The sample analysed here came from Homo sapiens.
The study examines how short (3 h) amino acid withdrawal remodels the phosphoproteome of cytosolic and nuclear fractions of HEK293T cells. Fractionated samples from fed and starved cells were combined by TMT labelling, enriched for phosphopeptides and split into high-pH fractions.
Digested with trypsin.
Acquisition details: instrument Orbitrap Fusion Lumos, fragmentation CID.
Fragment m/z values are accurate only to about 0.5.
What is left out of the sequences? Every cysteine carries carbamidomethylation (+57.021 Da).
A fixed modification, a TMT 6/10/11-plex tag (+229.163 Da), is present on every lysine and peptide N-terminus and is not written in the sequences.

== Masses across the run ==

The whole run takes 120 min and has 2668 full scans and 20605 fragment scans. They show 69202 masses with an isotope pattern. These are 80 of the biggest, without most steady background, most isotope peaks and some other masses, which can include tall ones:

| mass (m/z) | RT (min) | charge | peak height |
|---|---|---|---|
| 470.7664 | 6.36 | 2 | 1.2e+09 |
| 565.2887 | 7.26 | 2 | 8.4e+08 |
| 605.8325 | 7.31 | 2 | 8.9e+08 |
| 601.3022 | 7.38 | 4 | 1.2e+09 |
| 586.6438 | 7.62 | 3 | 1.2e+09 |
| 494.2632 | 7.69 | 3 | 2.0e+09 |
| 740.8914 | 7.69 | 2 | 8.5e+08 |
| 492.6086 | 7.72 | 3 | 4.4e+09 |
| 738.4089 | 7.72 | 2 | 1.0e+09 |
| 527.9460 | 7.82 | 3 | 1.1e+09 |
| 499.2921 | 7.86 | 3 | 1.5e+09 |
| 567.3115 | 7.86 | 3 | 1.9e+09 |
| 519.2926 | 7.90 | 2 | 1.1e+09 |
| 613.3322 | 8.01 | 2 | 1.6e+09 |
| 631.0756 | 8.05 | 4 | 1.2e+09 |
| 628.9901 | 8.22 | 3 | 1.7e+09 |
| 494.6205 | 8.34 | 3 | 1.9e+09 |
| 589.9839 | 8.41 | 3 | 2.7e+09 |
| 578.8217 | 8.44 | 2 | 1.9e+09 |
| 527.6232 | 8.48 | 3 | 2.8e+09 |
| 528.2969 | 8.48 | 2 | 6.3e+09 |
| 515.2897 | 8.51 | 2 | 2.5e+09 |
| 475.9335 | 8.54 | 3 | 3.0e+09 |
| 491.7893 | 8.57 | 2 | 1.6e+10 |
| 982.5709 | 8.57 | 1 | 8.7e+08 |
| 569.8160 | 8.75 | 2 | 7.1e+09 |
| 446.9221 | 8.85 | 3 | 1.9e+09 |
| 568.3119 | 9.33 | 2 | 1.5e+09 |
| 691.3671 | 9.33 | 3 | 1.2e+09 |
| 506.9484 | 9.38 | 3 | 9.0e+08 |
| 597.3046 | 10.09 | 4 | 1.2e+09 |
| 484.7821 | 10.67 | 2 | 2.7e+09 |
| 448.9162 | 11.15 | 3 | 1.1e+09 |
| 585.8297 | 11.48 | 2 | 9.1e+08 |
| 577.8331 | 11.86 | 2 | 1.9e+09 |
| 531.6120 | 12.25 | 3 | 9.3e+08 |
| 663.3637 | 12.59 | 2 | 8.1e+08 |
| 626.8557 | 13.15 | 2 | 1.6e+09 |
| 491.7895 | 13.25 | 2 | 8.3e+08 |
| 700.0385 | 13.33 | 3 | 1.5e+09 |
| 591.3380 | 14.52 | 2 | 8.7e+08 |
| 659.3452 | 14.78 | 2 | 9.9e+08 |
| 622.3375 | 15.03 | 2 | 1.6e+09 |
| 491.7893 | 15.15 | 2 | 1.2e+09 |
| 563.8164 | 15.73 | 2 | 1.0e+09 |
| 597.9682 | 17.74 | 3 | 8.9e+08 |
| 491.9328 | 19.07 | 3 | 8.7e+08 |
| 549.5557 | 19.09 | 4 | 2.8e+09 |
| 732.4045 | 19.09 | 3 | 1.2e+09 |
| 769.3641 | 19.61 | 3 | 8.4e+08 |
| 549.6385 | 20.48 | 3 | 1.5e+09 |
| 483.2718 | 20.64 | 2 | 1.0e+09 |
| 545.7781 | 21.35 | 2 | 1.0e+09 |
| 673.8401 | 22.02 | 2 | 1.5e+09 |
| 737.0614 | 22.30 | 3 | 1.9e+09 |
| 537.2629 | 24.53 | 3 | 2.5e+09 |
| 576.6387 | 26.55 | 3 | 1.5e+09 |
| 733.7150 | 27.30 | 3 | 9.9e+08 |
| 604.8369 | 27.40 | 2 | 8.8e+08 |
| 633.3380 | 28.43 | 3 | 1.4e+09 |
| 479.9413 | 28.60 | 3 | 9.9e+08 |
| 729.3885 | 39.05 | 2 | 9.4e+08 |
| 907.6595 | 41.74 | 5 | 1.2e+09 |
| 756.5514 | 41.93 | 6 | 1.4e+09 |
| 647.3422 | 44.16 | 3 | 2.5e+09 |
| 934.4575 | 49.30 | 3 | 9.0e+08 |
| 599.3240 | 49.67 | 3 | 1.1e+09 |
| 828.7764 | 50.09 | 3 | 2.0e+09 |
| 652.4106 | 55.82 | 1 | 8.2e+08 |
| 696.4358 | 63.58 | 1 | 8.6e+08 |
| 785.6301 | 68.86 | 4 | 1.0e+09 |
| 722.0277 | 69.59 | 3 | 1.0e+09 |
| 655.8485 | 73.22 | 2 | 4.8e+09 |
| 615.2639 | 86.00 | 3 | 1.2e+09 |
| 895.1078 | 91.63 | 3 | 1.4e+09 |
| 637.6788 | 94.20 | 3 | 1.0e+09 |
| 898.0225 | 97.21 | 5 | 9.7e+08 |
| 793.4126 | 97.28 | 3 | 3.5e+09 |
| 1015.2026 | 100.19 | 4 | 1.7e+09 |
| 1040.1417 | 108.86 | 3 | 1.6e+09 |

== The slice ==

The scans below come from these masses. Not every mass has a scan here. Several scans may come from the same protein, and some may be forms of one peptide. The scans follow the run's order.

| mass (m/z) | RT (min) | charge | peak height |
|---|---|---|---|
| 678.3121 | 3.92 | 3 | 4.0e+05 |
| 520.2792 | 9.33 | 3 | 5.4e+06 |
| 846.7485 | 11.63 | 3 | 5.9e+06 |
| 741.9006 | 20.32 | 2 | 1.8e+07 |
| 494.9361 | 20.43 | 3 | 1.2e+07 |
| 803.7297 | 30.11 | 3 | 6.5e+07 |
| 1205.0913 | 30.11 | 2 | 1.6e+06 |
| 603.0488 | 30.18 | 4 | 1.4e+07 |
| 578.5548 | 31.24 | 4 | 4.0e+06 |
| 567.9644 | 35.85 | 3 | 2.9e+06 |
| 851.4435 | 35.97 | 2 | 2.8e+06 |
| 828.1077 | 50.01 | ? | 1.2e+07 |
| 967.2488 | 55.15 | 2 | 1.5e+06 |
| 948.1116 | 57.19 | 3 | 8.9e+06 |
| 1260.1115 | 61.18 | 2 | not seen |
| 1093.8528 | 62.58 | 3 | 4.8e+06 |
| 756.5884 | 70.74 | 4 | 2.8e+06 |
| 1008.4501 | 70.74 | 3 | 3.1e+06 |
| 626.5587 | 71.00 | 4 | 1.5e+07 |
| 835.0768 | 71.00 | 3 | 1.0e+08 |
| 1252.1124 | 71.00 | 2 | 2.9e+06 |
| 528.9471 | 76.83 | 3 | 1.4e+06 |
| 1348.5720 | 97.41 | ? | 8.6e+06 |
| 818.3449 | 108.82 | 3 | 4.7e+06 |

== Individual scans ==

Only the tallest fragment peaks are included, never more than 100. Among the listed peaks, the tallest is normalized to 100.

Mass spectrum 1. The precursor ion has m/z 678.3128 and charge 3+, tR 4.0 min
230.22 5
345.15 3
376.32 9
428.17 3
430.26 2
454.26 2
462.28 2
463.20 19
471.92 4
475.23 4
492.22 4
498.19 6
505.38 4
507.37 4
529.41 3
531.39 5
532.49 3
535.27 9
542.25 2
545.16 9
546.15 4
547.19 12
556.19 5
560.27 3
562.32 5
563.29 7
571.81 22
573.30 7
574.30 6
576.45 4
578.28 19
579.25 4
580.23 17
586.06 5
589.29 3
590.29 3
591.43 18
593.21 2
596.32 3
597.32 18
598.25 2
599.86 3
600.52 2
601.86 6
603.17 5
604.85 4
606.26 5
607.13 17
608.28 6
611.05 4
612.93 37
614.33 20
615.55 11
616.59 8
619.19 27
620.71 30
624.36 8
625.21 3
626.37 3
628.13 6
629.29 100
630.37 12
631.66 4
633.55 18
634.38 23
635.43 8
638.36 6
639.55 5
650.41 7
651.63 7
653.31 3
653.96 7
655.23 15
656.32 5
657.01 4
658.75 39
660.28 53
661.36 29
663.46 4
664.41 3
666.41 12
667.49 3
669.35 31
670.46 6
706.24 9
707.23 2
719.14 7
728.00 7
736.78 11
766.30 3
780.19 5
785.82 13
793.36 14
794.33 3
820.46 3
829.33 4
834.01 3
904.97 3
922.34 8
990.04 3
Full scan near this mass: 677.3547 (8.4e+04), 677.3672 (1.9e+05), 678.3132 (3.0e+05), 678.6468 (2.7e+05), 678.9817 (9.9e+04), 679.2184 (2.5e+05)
Candidate sequences:
#1 SHSSSAS(+79.97)SAESQDSK (0.55)
#2 SHSSSASS(+79.97)AESQDSK (0.25)
#3 SHSSS(+79.97)ASSAESQDSK (0.10)
Positional isomers that this scan does not fully resolve.
Peak assignments for the leading candidate:
mz,ion
376.32,y1
428.17,b7-H3PO4(2+)
454.26,b2
463.20,y2
471.92,b8-H3PO4(2+)
507.37,b9-H3PO4(2+)
547.19,b9-H2O(2+)
571.81,b10-H3PO4(2+)
578.28,y3
579.25,y3+i
620.71,b10(2+)
655.23,b11-H2O(2+)
660.28,y10(2+)
706.24,y4
707.23,y4+i
736.78,b13-H3PO4(2+)
785.82,b13(2+)
793.36,y5
794.33,y5+i
922.34,y6

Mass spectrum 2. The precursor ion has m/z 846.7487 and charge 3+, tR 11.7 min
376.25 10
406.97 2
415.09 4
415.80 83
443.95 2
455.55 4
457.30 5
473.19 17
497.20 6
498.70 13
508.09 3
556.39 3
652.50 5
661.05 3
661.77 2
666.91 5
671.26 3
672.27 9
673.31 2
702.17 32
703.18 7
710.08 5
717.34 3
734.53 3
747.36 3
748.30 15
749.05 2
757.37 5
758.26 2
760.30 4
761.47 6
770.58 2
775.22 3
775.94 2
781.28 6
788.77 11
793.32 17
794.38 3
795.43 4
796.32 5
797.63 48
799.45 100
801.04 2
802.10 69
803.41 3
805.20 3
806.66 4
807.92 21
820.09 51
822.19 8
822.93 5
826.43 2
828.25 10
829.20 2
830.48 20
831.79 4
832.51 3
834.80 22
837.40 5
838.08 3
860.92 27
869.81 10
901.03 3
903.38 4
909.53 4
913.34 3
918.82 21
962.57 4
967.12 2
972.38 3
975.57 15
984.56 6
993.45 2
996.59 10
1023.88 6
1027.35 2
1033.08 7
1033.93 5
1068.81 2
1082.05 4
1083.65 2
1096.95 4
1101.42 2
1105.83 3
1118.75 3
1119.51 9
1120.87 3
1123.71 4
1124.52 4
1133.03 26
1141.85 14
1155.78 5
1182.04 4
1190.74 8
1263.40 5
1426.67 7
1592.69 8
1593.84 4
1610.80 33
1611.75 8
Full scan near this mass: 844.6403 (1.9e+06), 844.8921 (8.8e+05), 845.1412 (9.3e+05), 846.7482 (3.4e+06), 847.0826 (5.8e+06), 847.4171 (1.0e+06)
Candidate sequences:
#1 GADNDGSGSESGYTT(+79.97)PKK (0.95)
Peak assignments:
mz,ion
376.25,y1
415.80,y3(2+)
457.30,y4-H3PO4(2+)
473.19,b3
702.17,b5
703.18,b5+i
828.25,b7-H2O
829.20,b7-H2O+i
830.48,y3
869.81,y13-H3PO4(2+)
918.82,y13(2+)
984.56,y15-H3PO4(2+)
1033.08,b17-H3PO4(2+)
1119.51,b10
1263.40,b12
1426.67,b13

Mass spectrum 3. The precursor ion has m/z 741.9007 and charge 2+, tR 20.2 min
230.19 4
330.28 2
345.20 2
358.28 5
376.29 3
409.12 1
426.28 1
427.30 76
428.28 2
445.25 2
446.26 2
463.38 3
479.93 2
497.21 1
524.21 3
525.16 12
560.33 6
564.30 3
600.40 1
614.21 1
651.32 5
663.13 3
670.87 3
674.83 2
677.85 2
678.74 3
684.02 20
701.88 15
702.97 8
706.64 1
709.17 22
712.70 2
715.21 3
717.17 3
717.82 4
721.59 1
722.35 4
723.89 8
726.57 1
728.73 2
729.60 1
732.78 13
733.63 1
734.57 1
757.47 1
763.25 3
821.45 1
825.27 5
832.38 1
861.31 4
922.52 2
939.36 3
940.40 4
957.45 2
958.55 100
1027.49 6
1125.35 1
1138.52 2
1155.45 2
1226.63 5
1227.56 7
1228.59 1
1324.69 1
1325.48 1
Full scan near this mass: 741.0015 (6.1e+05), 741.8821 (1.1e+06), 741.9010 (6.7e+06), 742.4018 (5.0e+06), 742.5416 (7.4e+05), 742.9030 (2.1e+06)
Candidate sequences:
#1 QS(+79.97)PPISTSK (0.99)
Peak assignments:
mz,ion
376.29,y1
427.30,b2-H3PO4
428.28,b2-H3PO4+i
446.26,y2-NH3
463.38,y2
479.93,y7(2+)
524.21,b3-H3PO4
525.16,b2
564.30,y3
651.32,y4
732.78,p-H2O(2+)
821.45,b6-H3PO4
832.38,b5
922.52,b7-H3PO4
958.55,y7
1027.49,y8-H3PO4

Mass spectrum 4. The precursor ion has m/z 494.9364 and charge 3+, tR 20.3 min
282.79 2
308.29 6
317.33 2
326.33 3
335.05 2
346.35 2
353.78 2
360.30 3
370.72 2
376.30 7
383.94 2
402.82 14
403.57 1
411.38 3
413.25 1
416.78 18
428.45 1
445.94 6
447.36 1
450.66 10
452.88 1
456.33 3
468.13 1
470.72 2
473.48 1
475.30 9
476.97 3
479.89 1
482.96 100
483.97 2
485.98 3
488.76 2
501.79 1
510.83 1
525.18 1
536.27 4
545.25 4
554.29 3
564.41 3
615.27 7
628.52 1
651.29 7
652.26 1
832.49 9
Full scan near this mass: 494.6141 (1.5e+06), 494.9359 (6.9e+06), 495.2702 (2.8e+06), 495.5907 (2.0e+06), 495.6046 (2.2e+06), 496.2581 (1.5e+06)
The same neutral mass as scan 3, at another charge and at about the same time. Recurring here: that scan's b5, y1, y3 and y4.
Candidate sequences:
#1 QS(+79.97)PPISTSK (0.90)
Peak assignments:
mz,ion
326.33,y4(2+)
360.30,b4(2+)
376.30,y1
411.38,b6-H3PO4(2+)
416.78,b5(2+)
545.25,b8-H2O(2+)
564.41,y3
651.29,y4
652.26,y4+i
832.49,b5

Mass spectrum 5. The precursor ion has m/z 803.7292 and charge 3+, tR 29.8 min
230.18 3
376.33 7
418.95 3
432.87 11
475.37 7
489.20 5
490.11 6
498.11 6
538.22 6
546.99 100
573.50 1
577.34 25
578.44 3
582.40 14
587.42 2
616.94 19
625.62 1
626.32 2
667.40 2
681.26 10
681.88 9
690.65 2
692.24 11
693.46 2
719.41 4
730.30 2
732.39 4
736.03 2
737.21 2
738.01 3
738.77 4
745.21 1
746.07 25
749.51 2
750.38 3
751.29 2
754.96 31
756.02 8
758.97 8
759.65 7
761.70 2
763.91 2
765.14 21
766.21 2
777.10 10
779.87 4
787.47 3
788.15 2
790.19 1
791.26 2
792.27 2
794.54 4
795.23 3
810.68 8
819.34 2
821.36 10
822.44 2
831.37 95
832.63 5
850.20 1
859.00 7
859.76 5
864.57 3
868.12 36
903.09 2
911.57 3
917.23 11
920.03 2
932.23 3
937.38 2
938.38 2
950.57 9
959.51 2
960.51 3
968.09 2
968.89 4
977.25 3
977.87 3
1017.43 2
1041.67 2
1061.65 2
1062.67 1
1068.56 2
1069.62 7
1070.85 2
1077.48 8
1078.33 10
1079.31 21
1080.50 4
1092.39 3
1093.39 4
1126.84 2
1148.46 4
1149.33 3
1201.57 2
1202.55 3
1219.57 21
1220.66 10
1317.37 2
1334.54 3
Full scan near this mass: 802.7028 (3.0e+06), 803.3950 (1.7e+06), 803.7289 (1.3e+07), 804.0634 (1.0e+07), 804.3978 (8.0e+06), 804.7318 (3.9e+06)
Candidate sequences:
#1 KYNLDAS(+79.97)EEEDSNK (0.99)
Peak assignments:
mz,ion
376.33,y1
432.87,b3(2+)
546.99,b5(2+)
577.34,y3
578.44,y3+i
582.40,b6(2+)
587.42,b1
616.94,b7-H3PO4(2+)
681.26,b8-H3PO4(2+)
692.24,y4
730.30,b8(2+)
732.39,b2-H2O
746.07,b9-H3PO4(2+)
750.38,b2
751.29,b2+i
810.68,b10-H3PO4(2+)
821.36,y5
822.44,y5+i
864.57,b3
868.12,b11-H3PO4(2+)
911.57,b12-H3PO4(2+)
917.23,b11(2+)
950.57,y6
959.51,b4-H2O
1079.31,y7
1080.50,y7+i
1148.46,y8-H3PO4
1149.33,y8-H3PO4+i
1219.57,y9-H3PO4
1220.66,y9-H3PO4+i
1317.37,y9
1334.54,y10-H3PO4

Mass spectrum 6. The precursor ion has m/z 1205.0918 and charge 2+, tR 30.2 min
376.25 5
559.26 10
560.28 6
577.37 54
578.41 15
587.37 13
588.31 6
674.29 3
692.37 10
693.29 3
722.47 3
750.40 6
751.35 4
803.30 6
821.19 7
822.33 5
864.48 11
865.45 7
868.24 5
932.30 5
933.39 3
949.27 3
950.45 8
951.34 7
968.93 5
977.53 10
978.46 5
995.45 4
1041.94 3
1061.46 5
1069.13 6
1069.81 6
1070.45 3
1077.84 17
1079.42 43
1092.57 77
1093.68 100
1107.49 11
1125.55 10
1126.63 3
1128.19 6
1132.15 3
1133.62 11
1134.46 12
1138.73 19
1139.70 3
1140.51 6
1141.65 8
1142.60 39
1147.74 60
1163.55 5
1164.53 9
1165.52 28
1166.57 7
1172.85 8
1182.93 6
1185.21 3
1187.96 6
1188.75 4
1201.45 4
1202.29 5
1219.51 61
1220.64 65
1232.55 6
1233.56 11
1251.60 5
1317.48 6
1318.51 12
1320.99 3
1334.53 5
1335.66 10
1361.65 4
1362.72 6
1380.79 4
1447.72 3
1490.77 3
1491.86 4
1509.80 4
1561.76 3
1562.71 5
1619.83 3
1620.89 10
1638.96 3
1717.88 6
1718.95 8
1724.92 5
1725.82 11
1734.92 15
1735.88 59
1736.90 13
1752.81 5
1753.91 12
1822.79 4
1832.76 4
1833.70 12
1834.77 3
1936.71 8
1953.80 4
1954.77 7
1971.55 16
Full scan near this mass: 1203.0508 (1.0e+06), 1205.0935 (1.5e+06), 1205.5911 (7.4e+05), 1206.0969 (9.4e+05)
The same neutral mass as scan 5, at another charge and at about the same time. Recurring here: scan 5's b2, b3, y1, y3, y4, y6, y7 and y9.
Candidate sequences:
#1 KYNLDAS(+79.97)EEEDSNK (0.99)
Peak assignments:
mz,ion
376.25,y1
559.26,y3-H2O or a1
577.37,y3
578.41,y3+i
587.37,b1
588.31,b1+i
674.29,y4-H2O
692.37,y4
693.29,y4+i
722.47,a2
750.40,b2
803.30,y5-H2O
864.48,b3
865.45,b3+i
950.45,y6
977.53,b4
978.46,b4+i
1061.46,y7-H2O
1079.42,y7
1092.57,b5
1163.55,b6
1219.51,y9-H3PO4
1232.55,b7-H3PO4
1317.48,y9
1334.53,y10-H3PO4
1361.65,b8-H3PO4
1447.72,y11-H3PO4
1490.77,b9-H3PO4
1561.76,y12-H3PO4
1619.83,b10-H3PO4
1717.88,b10
1718.95,b10+i
1734.92,b11-H3PO4
1822.79,y13
1832.76,b11

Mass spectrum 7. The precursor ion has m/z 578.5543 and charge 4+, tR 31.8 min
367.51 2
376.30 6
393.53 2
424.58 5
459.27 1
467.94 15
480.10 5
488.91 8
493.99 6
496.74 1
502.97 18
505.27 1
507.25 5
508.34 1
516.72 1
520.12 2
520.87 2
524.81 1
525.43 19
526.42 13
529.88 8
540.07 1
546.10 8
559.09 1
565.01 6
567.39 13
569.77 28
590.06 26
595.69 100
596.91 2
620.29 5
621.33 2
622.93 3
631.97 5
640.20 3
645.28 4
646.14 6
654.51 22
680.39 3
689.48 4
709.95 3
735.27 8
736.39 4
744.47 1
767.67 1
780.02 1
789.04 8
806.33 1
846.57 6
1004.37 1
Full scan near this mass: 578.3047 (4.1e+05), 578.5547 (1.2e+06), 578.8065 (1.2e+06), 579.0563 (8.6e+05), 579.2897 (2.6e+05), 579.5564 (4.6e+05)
Candidate sequences:
#1 YNLDAS(-18.01)EEEDSNKK (0.60)
#2 YNLDASE(-18.01)EEDSNKK (0.20)
#3 YNLDASEE(-18.01)EDSNKK (0.10)
Positional isomers that this scan does not fully resolve.
Peak assignments for the leading candidate:
mz,ion
376.30,y1
467.94,y4(2+)
502.97,b7(2+)
507.25,b2
508.34,b2+i
525.43,y5(2+)
567.39,b8(2+)
590.06,y6(2+)
620.29,b3
621.33,b3+i
622.93,b9-H2O(2+)
631.97,b9(2+)
654.51,y7(2+)
680.39,b10-H2O(2+)
689.48,b10(2+)
735.27,b4
736.39,b4+i
789.04,y10(2+)
846.57,y11(2+)

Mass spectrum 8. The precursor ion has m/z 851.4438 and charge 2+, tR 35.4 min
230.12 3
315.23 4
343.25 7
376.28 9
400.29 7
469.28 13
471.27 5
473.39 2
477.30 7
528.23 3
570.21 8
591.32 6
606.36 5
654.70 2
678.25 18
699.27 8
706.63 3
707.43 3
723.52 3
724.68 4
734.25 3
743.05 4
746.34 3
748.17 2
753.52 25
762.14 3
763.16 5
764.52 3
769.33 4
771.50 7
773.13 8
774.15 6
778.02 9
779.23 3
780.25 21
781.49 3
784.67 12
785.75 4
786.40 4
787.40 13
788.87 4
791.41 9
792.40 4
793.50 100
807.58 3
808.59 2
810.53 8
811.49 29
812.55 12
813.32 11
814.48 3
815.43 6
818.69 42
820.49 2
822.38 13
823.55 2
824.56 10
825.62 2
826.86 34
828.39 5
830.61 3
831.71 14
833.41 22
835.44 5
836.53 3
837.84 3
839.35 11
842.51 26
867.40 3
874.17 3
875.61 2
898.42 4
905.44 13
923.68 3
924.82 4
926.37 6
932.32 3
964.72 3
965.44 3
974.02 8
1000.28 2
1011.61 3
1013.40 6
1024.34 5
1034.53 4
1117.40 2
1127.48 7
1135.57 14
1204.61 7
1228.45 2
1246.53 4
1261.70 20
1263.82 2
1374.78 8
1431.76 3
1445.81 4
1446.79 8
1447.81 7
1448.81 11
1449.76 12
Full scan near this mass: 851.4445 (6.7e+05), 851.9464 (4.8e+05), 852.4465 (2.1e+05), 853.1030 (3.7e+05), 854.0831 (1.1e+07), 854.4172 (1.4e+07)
Candidate sequences:
#1 IGS(+79.97)TENISNTK (0.95)
Peak assignments:
mz,ion
315.23,a1
343.25,b1
376.28,y1
400.29,b2
469.28,b3-H3PO4
477.30,y2
570.21,b4-H3PO4
591.32,y3
678.25,y4
699.27,b5-H3PO4
791.41,y5
792.40,y5+i
842.51,p-H2O(2+)
905.44,y6
926.37,b7-H3PO4
1013.40,b8-H3PO4
1024.34,b7
1034.53,y7
1127.48,b9-H3PO4
1135.57,y8
1204.61,y9-H3PO4
1228.45,b10-H3PO4
1261.70,y10-H3PO4

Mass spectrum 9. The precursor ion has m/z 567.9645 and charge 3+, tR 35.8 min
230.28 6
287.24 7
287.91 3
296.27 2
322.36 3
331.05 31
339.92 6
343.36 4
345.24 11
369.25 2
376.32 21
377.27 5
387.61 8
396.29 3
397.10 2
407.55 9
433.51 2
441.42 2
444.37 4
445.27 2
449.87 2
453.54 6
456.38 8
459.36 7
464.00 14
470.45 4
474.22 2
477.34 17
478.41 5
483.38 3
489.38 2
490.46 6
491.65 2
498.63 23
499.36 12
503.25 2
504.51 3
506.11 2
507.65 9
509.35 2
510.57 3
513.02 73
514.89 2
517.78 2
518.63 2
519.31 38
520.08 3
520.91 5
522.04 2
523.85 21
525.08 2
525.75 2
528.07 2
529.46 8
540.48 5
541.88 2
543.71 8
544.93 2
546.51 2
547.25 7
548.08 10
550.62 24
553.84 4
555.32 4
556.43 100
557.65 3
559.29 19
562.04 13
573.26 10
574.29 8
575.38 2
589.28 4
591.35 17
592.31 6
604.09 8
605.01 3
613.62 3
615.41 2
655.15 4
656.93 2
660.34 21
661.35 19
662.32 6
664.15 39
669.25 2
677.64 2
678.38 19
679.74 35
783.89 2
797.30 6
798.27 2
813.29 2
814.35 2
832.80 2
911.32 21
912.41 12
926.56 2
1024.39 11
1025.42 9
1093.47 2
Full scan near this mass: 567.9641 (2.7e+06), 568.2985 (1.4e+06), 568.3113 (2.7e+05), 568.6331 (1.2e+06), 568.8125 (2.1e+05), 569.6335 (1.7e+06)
Same neutral mass as scan 8, at another charge and at about the same time. A modification may sit on another residue here, which would move the fragments between the two sites. Recurring here: scan 8's b1, b7, y1, y2, y3 and y4.
Candidate sequences:
#1 IGST(+79.97)ENISNTK (0.55)
#2 IGS(+79.97)TENISNTK (0.45)
Positional isomers that this scan does not fully resolve.
Peak assignments for the leading candidate:
mz,ion
343.36,b1
376.32,y1
377.27,y1+i
396.29,y5(2+)
407.55,b6-H3PO4(2+)
464.00,b7-H3PO4(2+)
477.34,y2
478.41,y2+i
513.02,b7(2+)
517.78,y7(2+)
556.43,b8(2+)
559.29,y8-H3PO4(2+)
562.04,p-H2O(3+)
573.26,y3-H2O
591.35,y3
592.31,y3+i
660.34,y4-H2O
664.15,b10(2+)
678.38,y4
797.30,b5
798.27,b5+i
911.32,b6
912.41,b6+i
926.56,b7-H3PO4
1024.39,b7
1025.42,b7+i

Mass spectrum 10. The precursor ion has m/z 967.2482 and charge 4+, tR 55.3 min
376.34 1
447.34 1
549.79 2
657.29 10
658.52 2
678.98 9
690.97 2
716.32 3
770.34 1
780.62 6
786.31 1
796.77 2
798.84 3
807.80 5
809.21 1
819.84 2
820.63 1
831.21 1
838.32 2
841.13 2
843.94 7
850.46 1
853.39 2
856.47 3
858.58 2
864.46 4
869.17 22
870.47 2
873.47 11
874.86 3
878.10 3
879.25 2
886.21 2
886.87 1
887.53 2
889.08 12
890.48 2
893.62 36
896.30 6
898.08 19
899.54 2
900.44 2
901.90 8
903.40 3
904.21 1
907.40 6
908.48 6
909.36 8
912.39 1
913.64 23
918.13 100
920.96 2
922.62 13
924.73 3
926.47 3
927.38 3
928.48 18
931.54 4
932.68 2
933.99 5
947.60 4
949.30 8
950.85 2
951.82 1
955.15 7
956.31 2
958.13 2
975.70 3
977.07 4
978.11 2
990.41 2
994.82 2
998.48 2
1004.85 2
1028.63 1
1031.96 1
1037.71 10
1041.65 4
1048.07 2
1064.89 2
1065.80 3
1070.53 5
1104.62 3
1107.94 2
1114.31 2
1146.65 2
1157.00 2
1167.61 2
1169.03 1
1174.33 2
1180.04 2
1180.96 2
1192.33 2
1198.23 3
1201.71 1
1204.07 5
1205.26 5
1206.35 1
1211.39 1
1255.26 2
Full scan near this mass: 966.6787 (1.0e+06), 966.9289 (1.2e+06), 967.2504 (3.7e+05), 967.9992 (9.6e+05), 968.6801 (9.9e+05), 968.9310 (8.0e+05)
Candidate sequences:
#1 TLEENKEEEGS(+79.97)EPPKAETQEGEPIAK (0.95)
Peak assignments:
mz,ion
657.29,y4
843.94,b11-H3PO4(2+)
889.08,b17(3+)
928.48,y13(2+)
977.07,y14(2+)
1041.65,y15(2+)
1104.62,y17-H3PO4(2+)

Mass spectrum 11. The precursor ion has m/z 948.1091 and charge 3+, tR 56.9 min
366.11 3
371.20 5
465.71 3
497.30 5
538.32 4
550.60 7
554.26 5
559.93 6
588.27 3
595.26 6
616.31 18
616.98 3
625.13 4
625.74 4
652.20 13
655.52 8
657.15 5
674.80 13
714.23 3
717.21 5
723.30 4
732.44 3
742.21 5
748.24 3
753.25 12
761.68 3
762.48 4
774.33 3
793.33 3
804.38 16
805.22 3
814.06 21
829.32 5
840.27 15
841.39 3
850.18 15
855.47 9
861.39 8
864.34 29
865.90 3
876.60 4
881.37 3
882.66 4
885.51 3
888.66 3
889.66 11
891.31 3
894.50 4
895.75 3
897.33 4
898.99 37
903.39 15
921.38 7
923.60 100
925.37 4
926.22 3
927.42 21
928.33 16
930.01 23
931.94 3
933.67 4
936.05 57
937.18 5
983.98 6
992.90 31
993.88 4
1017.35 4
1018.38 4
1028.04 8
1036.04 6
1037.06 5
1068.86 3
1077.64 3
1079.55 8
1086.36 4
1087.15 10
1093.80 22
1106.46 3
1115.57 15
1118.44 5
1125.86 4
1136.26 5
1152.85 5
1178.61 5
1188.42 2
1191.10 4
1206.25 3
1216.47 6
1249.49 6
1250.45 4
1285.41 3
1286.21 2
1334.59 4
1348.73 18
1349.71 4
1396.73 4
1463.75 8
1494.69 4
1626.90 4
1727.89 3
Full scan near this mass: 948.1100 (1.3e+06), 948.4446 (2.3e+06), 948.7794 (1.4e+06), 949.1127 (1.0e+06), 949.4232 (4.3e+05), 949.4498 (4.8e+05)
Candidate sequences:
#1 VTGTEGSSSTLVDYTSTSSTGGS(+79.97)PVR (0.99)
Peak assignments:
mz,ion
371.20,y3
497.30,y5-H3PO4
538.32,y4
554.26,y6-H3PO4
588.27,b4
595.26,y5
652.20,y6
655.52,y7-H3PO4
674.80,b12(2+)
753.25,y7
774.33,b6
814.06,b14(2+)
829.32,y9-H3PO4
840.27,y8
841.39,y8+i
855.47,y17-H3PO4(2+) or b15-H2O(2+)
861.39,b7
864.34,b15(2+)
898.99,b16-H2O(2+) or y18-H3PO4(2+)
927.42,y9
928.33,y9+i
992.90,b18-H2O(2+)
1087.15,b20-H2O(2+)
1115.57,y11
1178.61,y23(2+)
1216.47,y12
1348.73,b12
1349.71,b12+i
1396.73,y14-H3PO4
1463.75,b13
1494.69,y14
1626.90,b14
1727.89,b15

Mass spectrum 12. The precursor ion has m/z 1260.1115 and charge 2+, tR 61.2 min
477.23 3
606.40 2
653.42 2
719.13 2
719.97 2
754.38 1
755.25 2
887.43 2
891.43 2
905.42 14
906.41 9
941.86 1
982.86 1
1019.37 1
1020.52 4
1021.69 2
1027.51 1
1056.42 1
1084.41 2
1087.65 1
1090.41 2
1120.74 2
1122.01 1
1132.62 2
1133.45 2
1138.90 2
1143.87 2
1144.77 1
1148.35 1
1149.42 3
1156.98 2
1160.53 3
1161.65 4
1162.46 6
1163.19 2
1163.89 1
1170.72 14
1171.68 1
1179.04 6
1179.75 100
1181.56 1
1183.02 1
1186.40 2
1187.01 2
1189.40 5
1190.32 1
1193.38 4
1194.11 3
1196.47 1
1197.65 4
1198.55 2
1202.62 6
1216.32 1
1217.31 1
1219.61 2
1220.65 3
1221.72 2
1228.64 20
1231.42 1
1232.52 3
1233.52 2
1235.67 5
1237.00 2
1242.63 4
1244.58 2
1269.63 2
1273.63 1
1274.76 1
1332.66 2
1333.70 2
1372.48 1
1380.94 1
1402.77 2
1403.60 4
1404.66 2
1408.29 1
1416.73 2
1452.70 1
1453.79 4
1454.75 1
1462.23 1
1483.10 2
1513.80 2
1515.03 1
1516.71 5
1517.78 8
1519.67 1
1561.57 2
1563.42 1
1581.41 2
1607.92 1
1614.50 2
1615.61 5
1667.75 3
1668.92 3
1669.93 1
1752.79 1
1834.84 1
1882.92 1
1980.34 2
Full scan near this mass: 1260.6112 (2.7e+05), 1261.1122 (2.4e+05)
Candidate sequences:
#1 YM(+15.99)LTHQELAS(+79.97)DGEIETK (0.99)
Peak assignments:
mz,ion
477.23,y2
606.40,y3
905.42,y6
906.41,y6+i
1020.52,y7
1021.69,y7+i
1160.53,y9-H3PO4
1170.72,y8-NH3
1171.68,y8-NH3+i
1402.77,y11-H3PO4
1516.71,b11-H3PO4
1667.75,y13-H3PO4
1668.92,y13-H3PO4+i

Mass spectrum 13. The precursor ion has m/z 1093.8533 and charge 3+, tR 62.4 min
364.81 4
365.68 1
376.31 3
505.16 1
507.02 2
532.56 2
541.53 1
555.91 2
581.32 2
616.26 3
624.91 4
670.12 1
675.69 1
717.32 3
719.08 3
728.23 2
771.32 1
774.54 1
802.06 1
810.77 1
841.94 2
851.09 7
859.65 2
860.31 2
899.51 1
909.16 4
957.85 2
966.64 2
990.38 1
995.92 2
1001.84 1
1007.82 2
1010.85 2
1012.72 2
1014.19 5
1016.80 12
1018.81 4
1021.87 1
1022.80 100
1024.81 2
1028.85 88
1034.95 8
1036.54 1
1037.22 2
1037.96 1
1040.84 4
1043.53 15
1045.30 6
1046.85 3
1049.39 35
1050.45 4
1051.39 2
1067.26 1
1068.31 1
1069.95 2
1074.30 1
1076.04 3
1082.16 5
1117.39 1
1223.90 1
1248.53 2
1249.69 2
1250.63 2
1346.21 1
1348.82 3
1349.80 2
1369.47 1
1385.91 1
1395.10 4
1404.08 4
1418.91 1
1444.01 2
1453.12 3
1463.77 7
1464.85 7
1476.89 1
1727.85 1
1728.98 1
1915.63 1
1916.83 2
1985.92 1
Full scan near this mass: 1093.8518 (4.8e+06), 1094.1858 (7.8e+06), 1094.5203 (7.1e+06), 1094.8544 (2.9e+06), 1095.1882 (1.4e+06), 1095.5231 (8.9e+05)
Candidate sequences:
#1 VTGTEGSSSTLVDYTSTSS(+79.97)TGGS(+79.97)PVRK (0.30)
#2 VTGTEGSSSTLVDYTS(+79.97)TSSTGGS(+79.97)PVRK (0.25)
#3 VTGTEGSSSTLVDYTSTS(+79.97)STGGS(+79.97)PVRK (0.10)
#4 VTGTEGSSSTLVDYTST(+79.97)SSTGGS(+79.97)PVRK (0.05)
#5 none of these (0.30)
Positional isomers that this scan does not fully resolve.
Peak assignments for the leading candidate:
mz,ion
364.81,y4(2+)
376.31,y1
507.02,y8-H3PO4(2+)
717.32,b5
860.31,y14-H3PO4(2+)
909.16,y14(2+)
1012.72,y8-H3PO4
1348.82,b12
1349.80,b12+i
1404.08,b26-H3PO4(2+)
1453.12,b26(2+)
1463.77,b13
1464.85,b13+i

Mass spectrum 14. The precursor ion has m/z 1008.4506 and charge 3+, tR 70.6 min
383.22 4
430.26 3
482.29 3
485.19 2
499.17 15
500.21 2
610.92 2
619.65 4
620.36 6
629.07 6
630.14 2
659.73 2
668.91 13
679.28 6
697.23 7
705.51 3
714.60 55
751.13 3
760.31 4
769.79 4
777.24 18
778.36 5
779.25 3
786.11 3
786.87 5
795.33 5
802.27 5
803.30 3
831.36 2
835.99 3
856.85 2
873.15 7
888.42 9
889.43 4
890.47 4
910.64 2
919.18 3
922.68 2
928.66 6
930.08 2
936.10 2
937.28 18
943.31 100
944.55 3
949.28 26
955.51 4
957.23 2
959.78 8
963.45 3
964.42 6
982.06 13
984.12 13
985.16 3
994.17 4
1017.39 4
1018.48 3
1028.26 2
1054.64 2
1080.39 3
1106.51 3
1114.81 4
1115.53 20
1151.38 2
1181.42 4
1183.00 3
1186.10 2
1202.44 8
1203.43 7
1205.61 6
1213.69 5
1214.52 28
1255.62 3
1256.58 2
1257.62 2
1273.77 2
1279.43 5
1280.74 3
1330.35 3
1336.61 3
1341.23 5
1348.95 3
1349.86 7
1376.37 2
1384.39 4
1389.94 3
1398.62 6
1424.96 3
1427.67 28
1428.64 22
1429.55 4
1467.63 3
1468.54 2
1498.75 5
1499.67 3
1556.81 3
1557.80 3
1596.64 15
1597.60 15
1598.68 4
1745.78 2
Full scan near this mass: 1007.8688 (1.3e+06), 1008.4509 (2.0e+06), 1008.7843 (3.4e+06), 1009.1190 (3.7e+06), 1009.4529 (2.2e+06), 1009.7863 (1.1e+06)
Candidate sequences:
#1 AES(+79.97)PTPGMAQGMEPGAGQEGAMFVHAR (0.95)
Peak assignments:
mz,ion
383.22,y3
430.26,b2
482.29,y4
499.17,b3-H3PO4
500.21,b3-H3PO4+i
668.91,b11(2+)
697.23,b5-H3PO4
714.60,y14(2+)
760.31,y6
777.24,b5-H2O
778.36,b5-H2O+i
795.33,b5
831.36,y7
888.42,y8
889.43,y8+i
937.28,y18(2+)
949.28,b7
1017.39,y9
1018.48,y9+i
1080.39,b8
1151.38,b9
1181.42,b10-H3PO4
1202.44,y11
1203.43,y11+i
1214.52,y24(2+)
1279.43,b10
1336.61,b11
1427.67,y14
1428.64,y14+i
1467.63,b12
1468.54,b12+i
1596.64,b13
1597.60,b13+i

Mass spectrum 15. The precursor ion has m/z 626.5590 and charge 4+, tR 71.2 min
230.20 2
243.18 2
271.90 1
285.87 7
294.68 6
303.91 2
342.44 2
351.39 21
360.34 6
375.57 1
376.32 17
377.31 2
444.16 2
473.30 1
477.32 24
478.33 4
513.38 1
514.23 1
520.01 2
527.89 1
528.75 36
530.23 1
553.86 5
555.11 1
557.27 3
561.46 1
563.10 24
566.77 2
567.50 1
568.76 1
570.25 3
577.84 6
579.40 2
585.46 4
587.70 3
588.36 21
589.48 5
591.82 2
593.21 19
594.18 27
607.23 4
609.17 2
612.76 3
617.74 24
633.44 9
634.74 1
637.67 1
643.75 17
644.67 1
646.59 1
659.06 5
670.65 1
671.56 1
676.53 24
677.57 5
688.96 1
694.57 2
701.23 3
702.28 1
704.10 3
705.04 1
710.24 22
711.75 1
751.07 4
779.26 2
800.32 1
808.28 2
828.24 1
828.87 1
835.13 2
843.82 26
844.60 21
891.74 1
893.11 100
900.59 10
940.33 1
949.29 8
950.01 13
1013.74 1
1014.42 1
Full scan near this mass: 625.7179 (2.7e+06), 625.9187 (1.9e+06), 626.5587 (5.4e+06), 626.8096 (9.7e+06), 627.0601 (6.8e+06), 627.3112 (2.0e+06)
Candidate sequences:
#1 YMLTHQELAS(+79.97)DGEIETK (0.90)
Peak assignments:
mz,ion
360.34,y4(2+)
376.32,y1
377.31,y1+i
477.32,y2
478.33,y2+i
585.46,y8-H2O(2+)
588.36,y3-H2O
589.48,y3-H2O+i
594.18,y8(2+)
659.06,b9(2+)
779.26,b12-H3PO4(2+)
843.82,b13-H3PO4(2+)
893.11,b13(2+)
900.59,b14-H3PO4(2+)
949.29,b14(2+)

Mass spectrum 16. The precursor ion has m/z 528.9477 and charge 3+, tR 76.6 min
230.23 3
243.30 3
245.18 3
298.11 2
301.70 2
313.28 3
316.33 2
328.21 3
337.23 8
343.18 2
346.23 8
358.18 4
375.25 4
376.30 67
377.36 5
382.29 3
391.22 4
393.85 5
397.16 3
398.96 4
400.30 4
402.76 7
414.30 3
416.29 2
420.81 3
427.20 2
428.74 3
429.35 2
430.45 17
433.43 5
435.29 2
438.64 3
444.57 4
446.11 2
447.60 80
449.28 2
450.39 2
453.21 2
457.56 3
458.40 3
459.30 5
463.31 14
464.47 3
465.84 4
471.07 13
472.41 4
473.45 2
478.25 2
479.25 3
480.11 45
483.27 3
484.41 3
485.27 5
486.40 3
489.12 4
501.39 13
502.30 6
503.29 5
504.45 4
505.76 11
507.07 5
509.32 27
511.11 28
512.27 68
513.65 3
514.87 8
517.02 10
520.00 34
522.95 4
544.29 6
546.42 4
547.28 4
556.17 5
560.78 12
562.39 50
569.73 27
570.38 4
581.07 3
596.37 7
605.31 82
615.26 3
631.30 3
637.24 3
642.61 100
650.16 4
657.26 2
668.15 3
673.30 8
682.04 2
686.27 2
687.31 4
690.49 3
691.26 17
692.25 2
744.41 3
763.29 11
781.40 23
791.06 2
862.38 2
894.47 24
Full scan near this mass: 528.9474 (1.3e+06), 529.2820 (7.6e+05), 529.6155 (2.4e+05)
Candidate sequences:
#1 S(+79.97)PSSLLEDAK (0.65)
#2 SPS(+79.97)SLLEDAK (0.15)
#3 SPSS(+79.97)LLEDAK (0.15)
Positional isomers that this scan does not fully resolve.
Peak assignments for the leading candidate:
mz,ion
346.23,y4(2+)
376.30,y1
377.36,y1+i
397.16,b1
447.60,b6(2+)
463.31,b7-H3PO4(2+)
483.27,b3-H3PO4
512.27,b7(2+)
560.78,b8-H2O(2+)
562.39,y3
569.73,b8(2+)
570.38,b4-H3PO4
605.31,b9(2+)
691.26,y4
692.25,y4+i
763.29,b5-H2O
781.40,b5
894.47,b6

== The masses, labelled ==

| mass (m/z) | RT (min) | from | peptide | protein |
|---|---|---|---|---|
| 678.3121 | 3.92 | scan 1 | SHSSSAS(+79.97)SAESQDSK (site uncertain) | RBBP6 |
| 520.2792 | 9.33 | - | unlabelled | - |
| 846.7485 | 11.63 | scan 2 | GADNDGSGSESGYTT(+79.97)PKK | NUFIP2 |
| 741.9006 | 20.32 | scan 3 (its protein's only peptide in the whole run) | QS(+79.97)PPISTSK | TTK (rests on one peptide) |
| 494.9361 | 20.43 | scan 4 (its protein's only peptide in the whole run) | QS(+79.97)PPISTSK | TTK (rests on one peptide) |
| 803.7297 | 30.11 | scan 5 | KYNLDAS(+79.97)EEEDSNK | ZRANB2 |
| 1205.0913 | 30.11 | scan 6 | KYNLDAS(+79.97)EEEDSNK | ZRANB2 |
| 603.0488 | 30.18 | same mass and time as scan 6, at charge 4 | KYNLDAS(+79.97)EEEDSNK | ZRANB2 |
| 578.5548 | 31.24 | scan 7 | YNLDAS(-18.01)EEEDSNKK (site uncertain) | ZRANB2 |
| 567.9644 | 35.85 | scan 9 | IGST(+79.97)ENISNTK (site uncertain) | RBBP6 |
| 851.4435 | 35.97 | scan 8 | IGS(+79.97)TENISNTK | RBBP6 |
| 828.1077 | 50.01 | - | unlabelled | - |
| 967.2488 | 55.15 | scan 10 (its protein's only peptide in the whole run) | TLEENKEEEGS(+79.97)EPPKAETQEGEPIAK | PPIE (rests on one peptide) |
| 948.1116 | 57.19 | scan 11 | VTGTEGSSSTLVDYTSTSSTGGS(+79.97)PVR | RBBP6 |
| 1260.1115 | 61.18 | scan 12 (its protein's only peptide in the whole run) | YM(+15.99)LTHQELAS(+79.97)DGEIETK | KIF23 (rests on one peptide) |
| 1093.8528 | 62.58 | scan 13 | VTGTEGSSSTLVDYTSTSS(+79.97)TGGS(+79.97)PVRK (only a guess) | RBBP6, if the peptide is right |
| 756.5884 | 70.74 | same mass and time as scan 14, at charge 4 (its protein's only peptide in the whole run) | AES(+79.97)PTPGMAQGMEPGAGQEGAMFVHAR | MON1A (rests on one peptide) |
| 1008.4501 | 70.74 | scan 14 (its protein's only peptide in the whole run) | AES(+79.97)PTPGMAQGMEPGAGQEGAMFVHAR | MON1A (rests on one peptide) |
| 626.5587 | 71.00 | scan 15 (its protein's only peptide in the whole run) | YMLTHQELAS(+79.97)DGEIETK | KIF23 (rests on one peptide) |
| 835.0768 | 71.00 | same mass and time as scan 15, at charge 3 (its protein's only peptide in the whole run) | YMLTHQELAS(+79.97)DGEIETK | KIF23 (rests on one peptide) |
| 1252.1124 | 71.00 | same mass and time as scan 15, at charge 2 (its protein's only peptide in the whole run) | YMLTHQELAS(+79.97)DGEIETK | KIF23 (rests on one peptide) |
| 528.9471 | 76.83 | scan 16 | S(+79.97)PSSLLEDAK (site uncertain) | ABL2 |
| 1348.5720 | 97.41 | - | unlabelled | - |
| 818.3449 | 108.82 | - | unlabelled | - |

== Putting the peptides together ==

- Scans 1, 8, 9 and 11: 3 peptides of E3 ubiquitin-protein ligase RBBP6 (RBBP6, Q7Z6E9). These scans cover residues 1219-1229, 1255-1280 and 1713-1727 of its 1792 residues. Scan 13 may belong here too.
- Scans 5, 6 and 7: 2 peptides of Zinc finger Ran-binding domain-containing protein 2 (ZRANB2, O95218). These scans cover residues 182-196 of its 330 residues.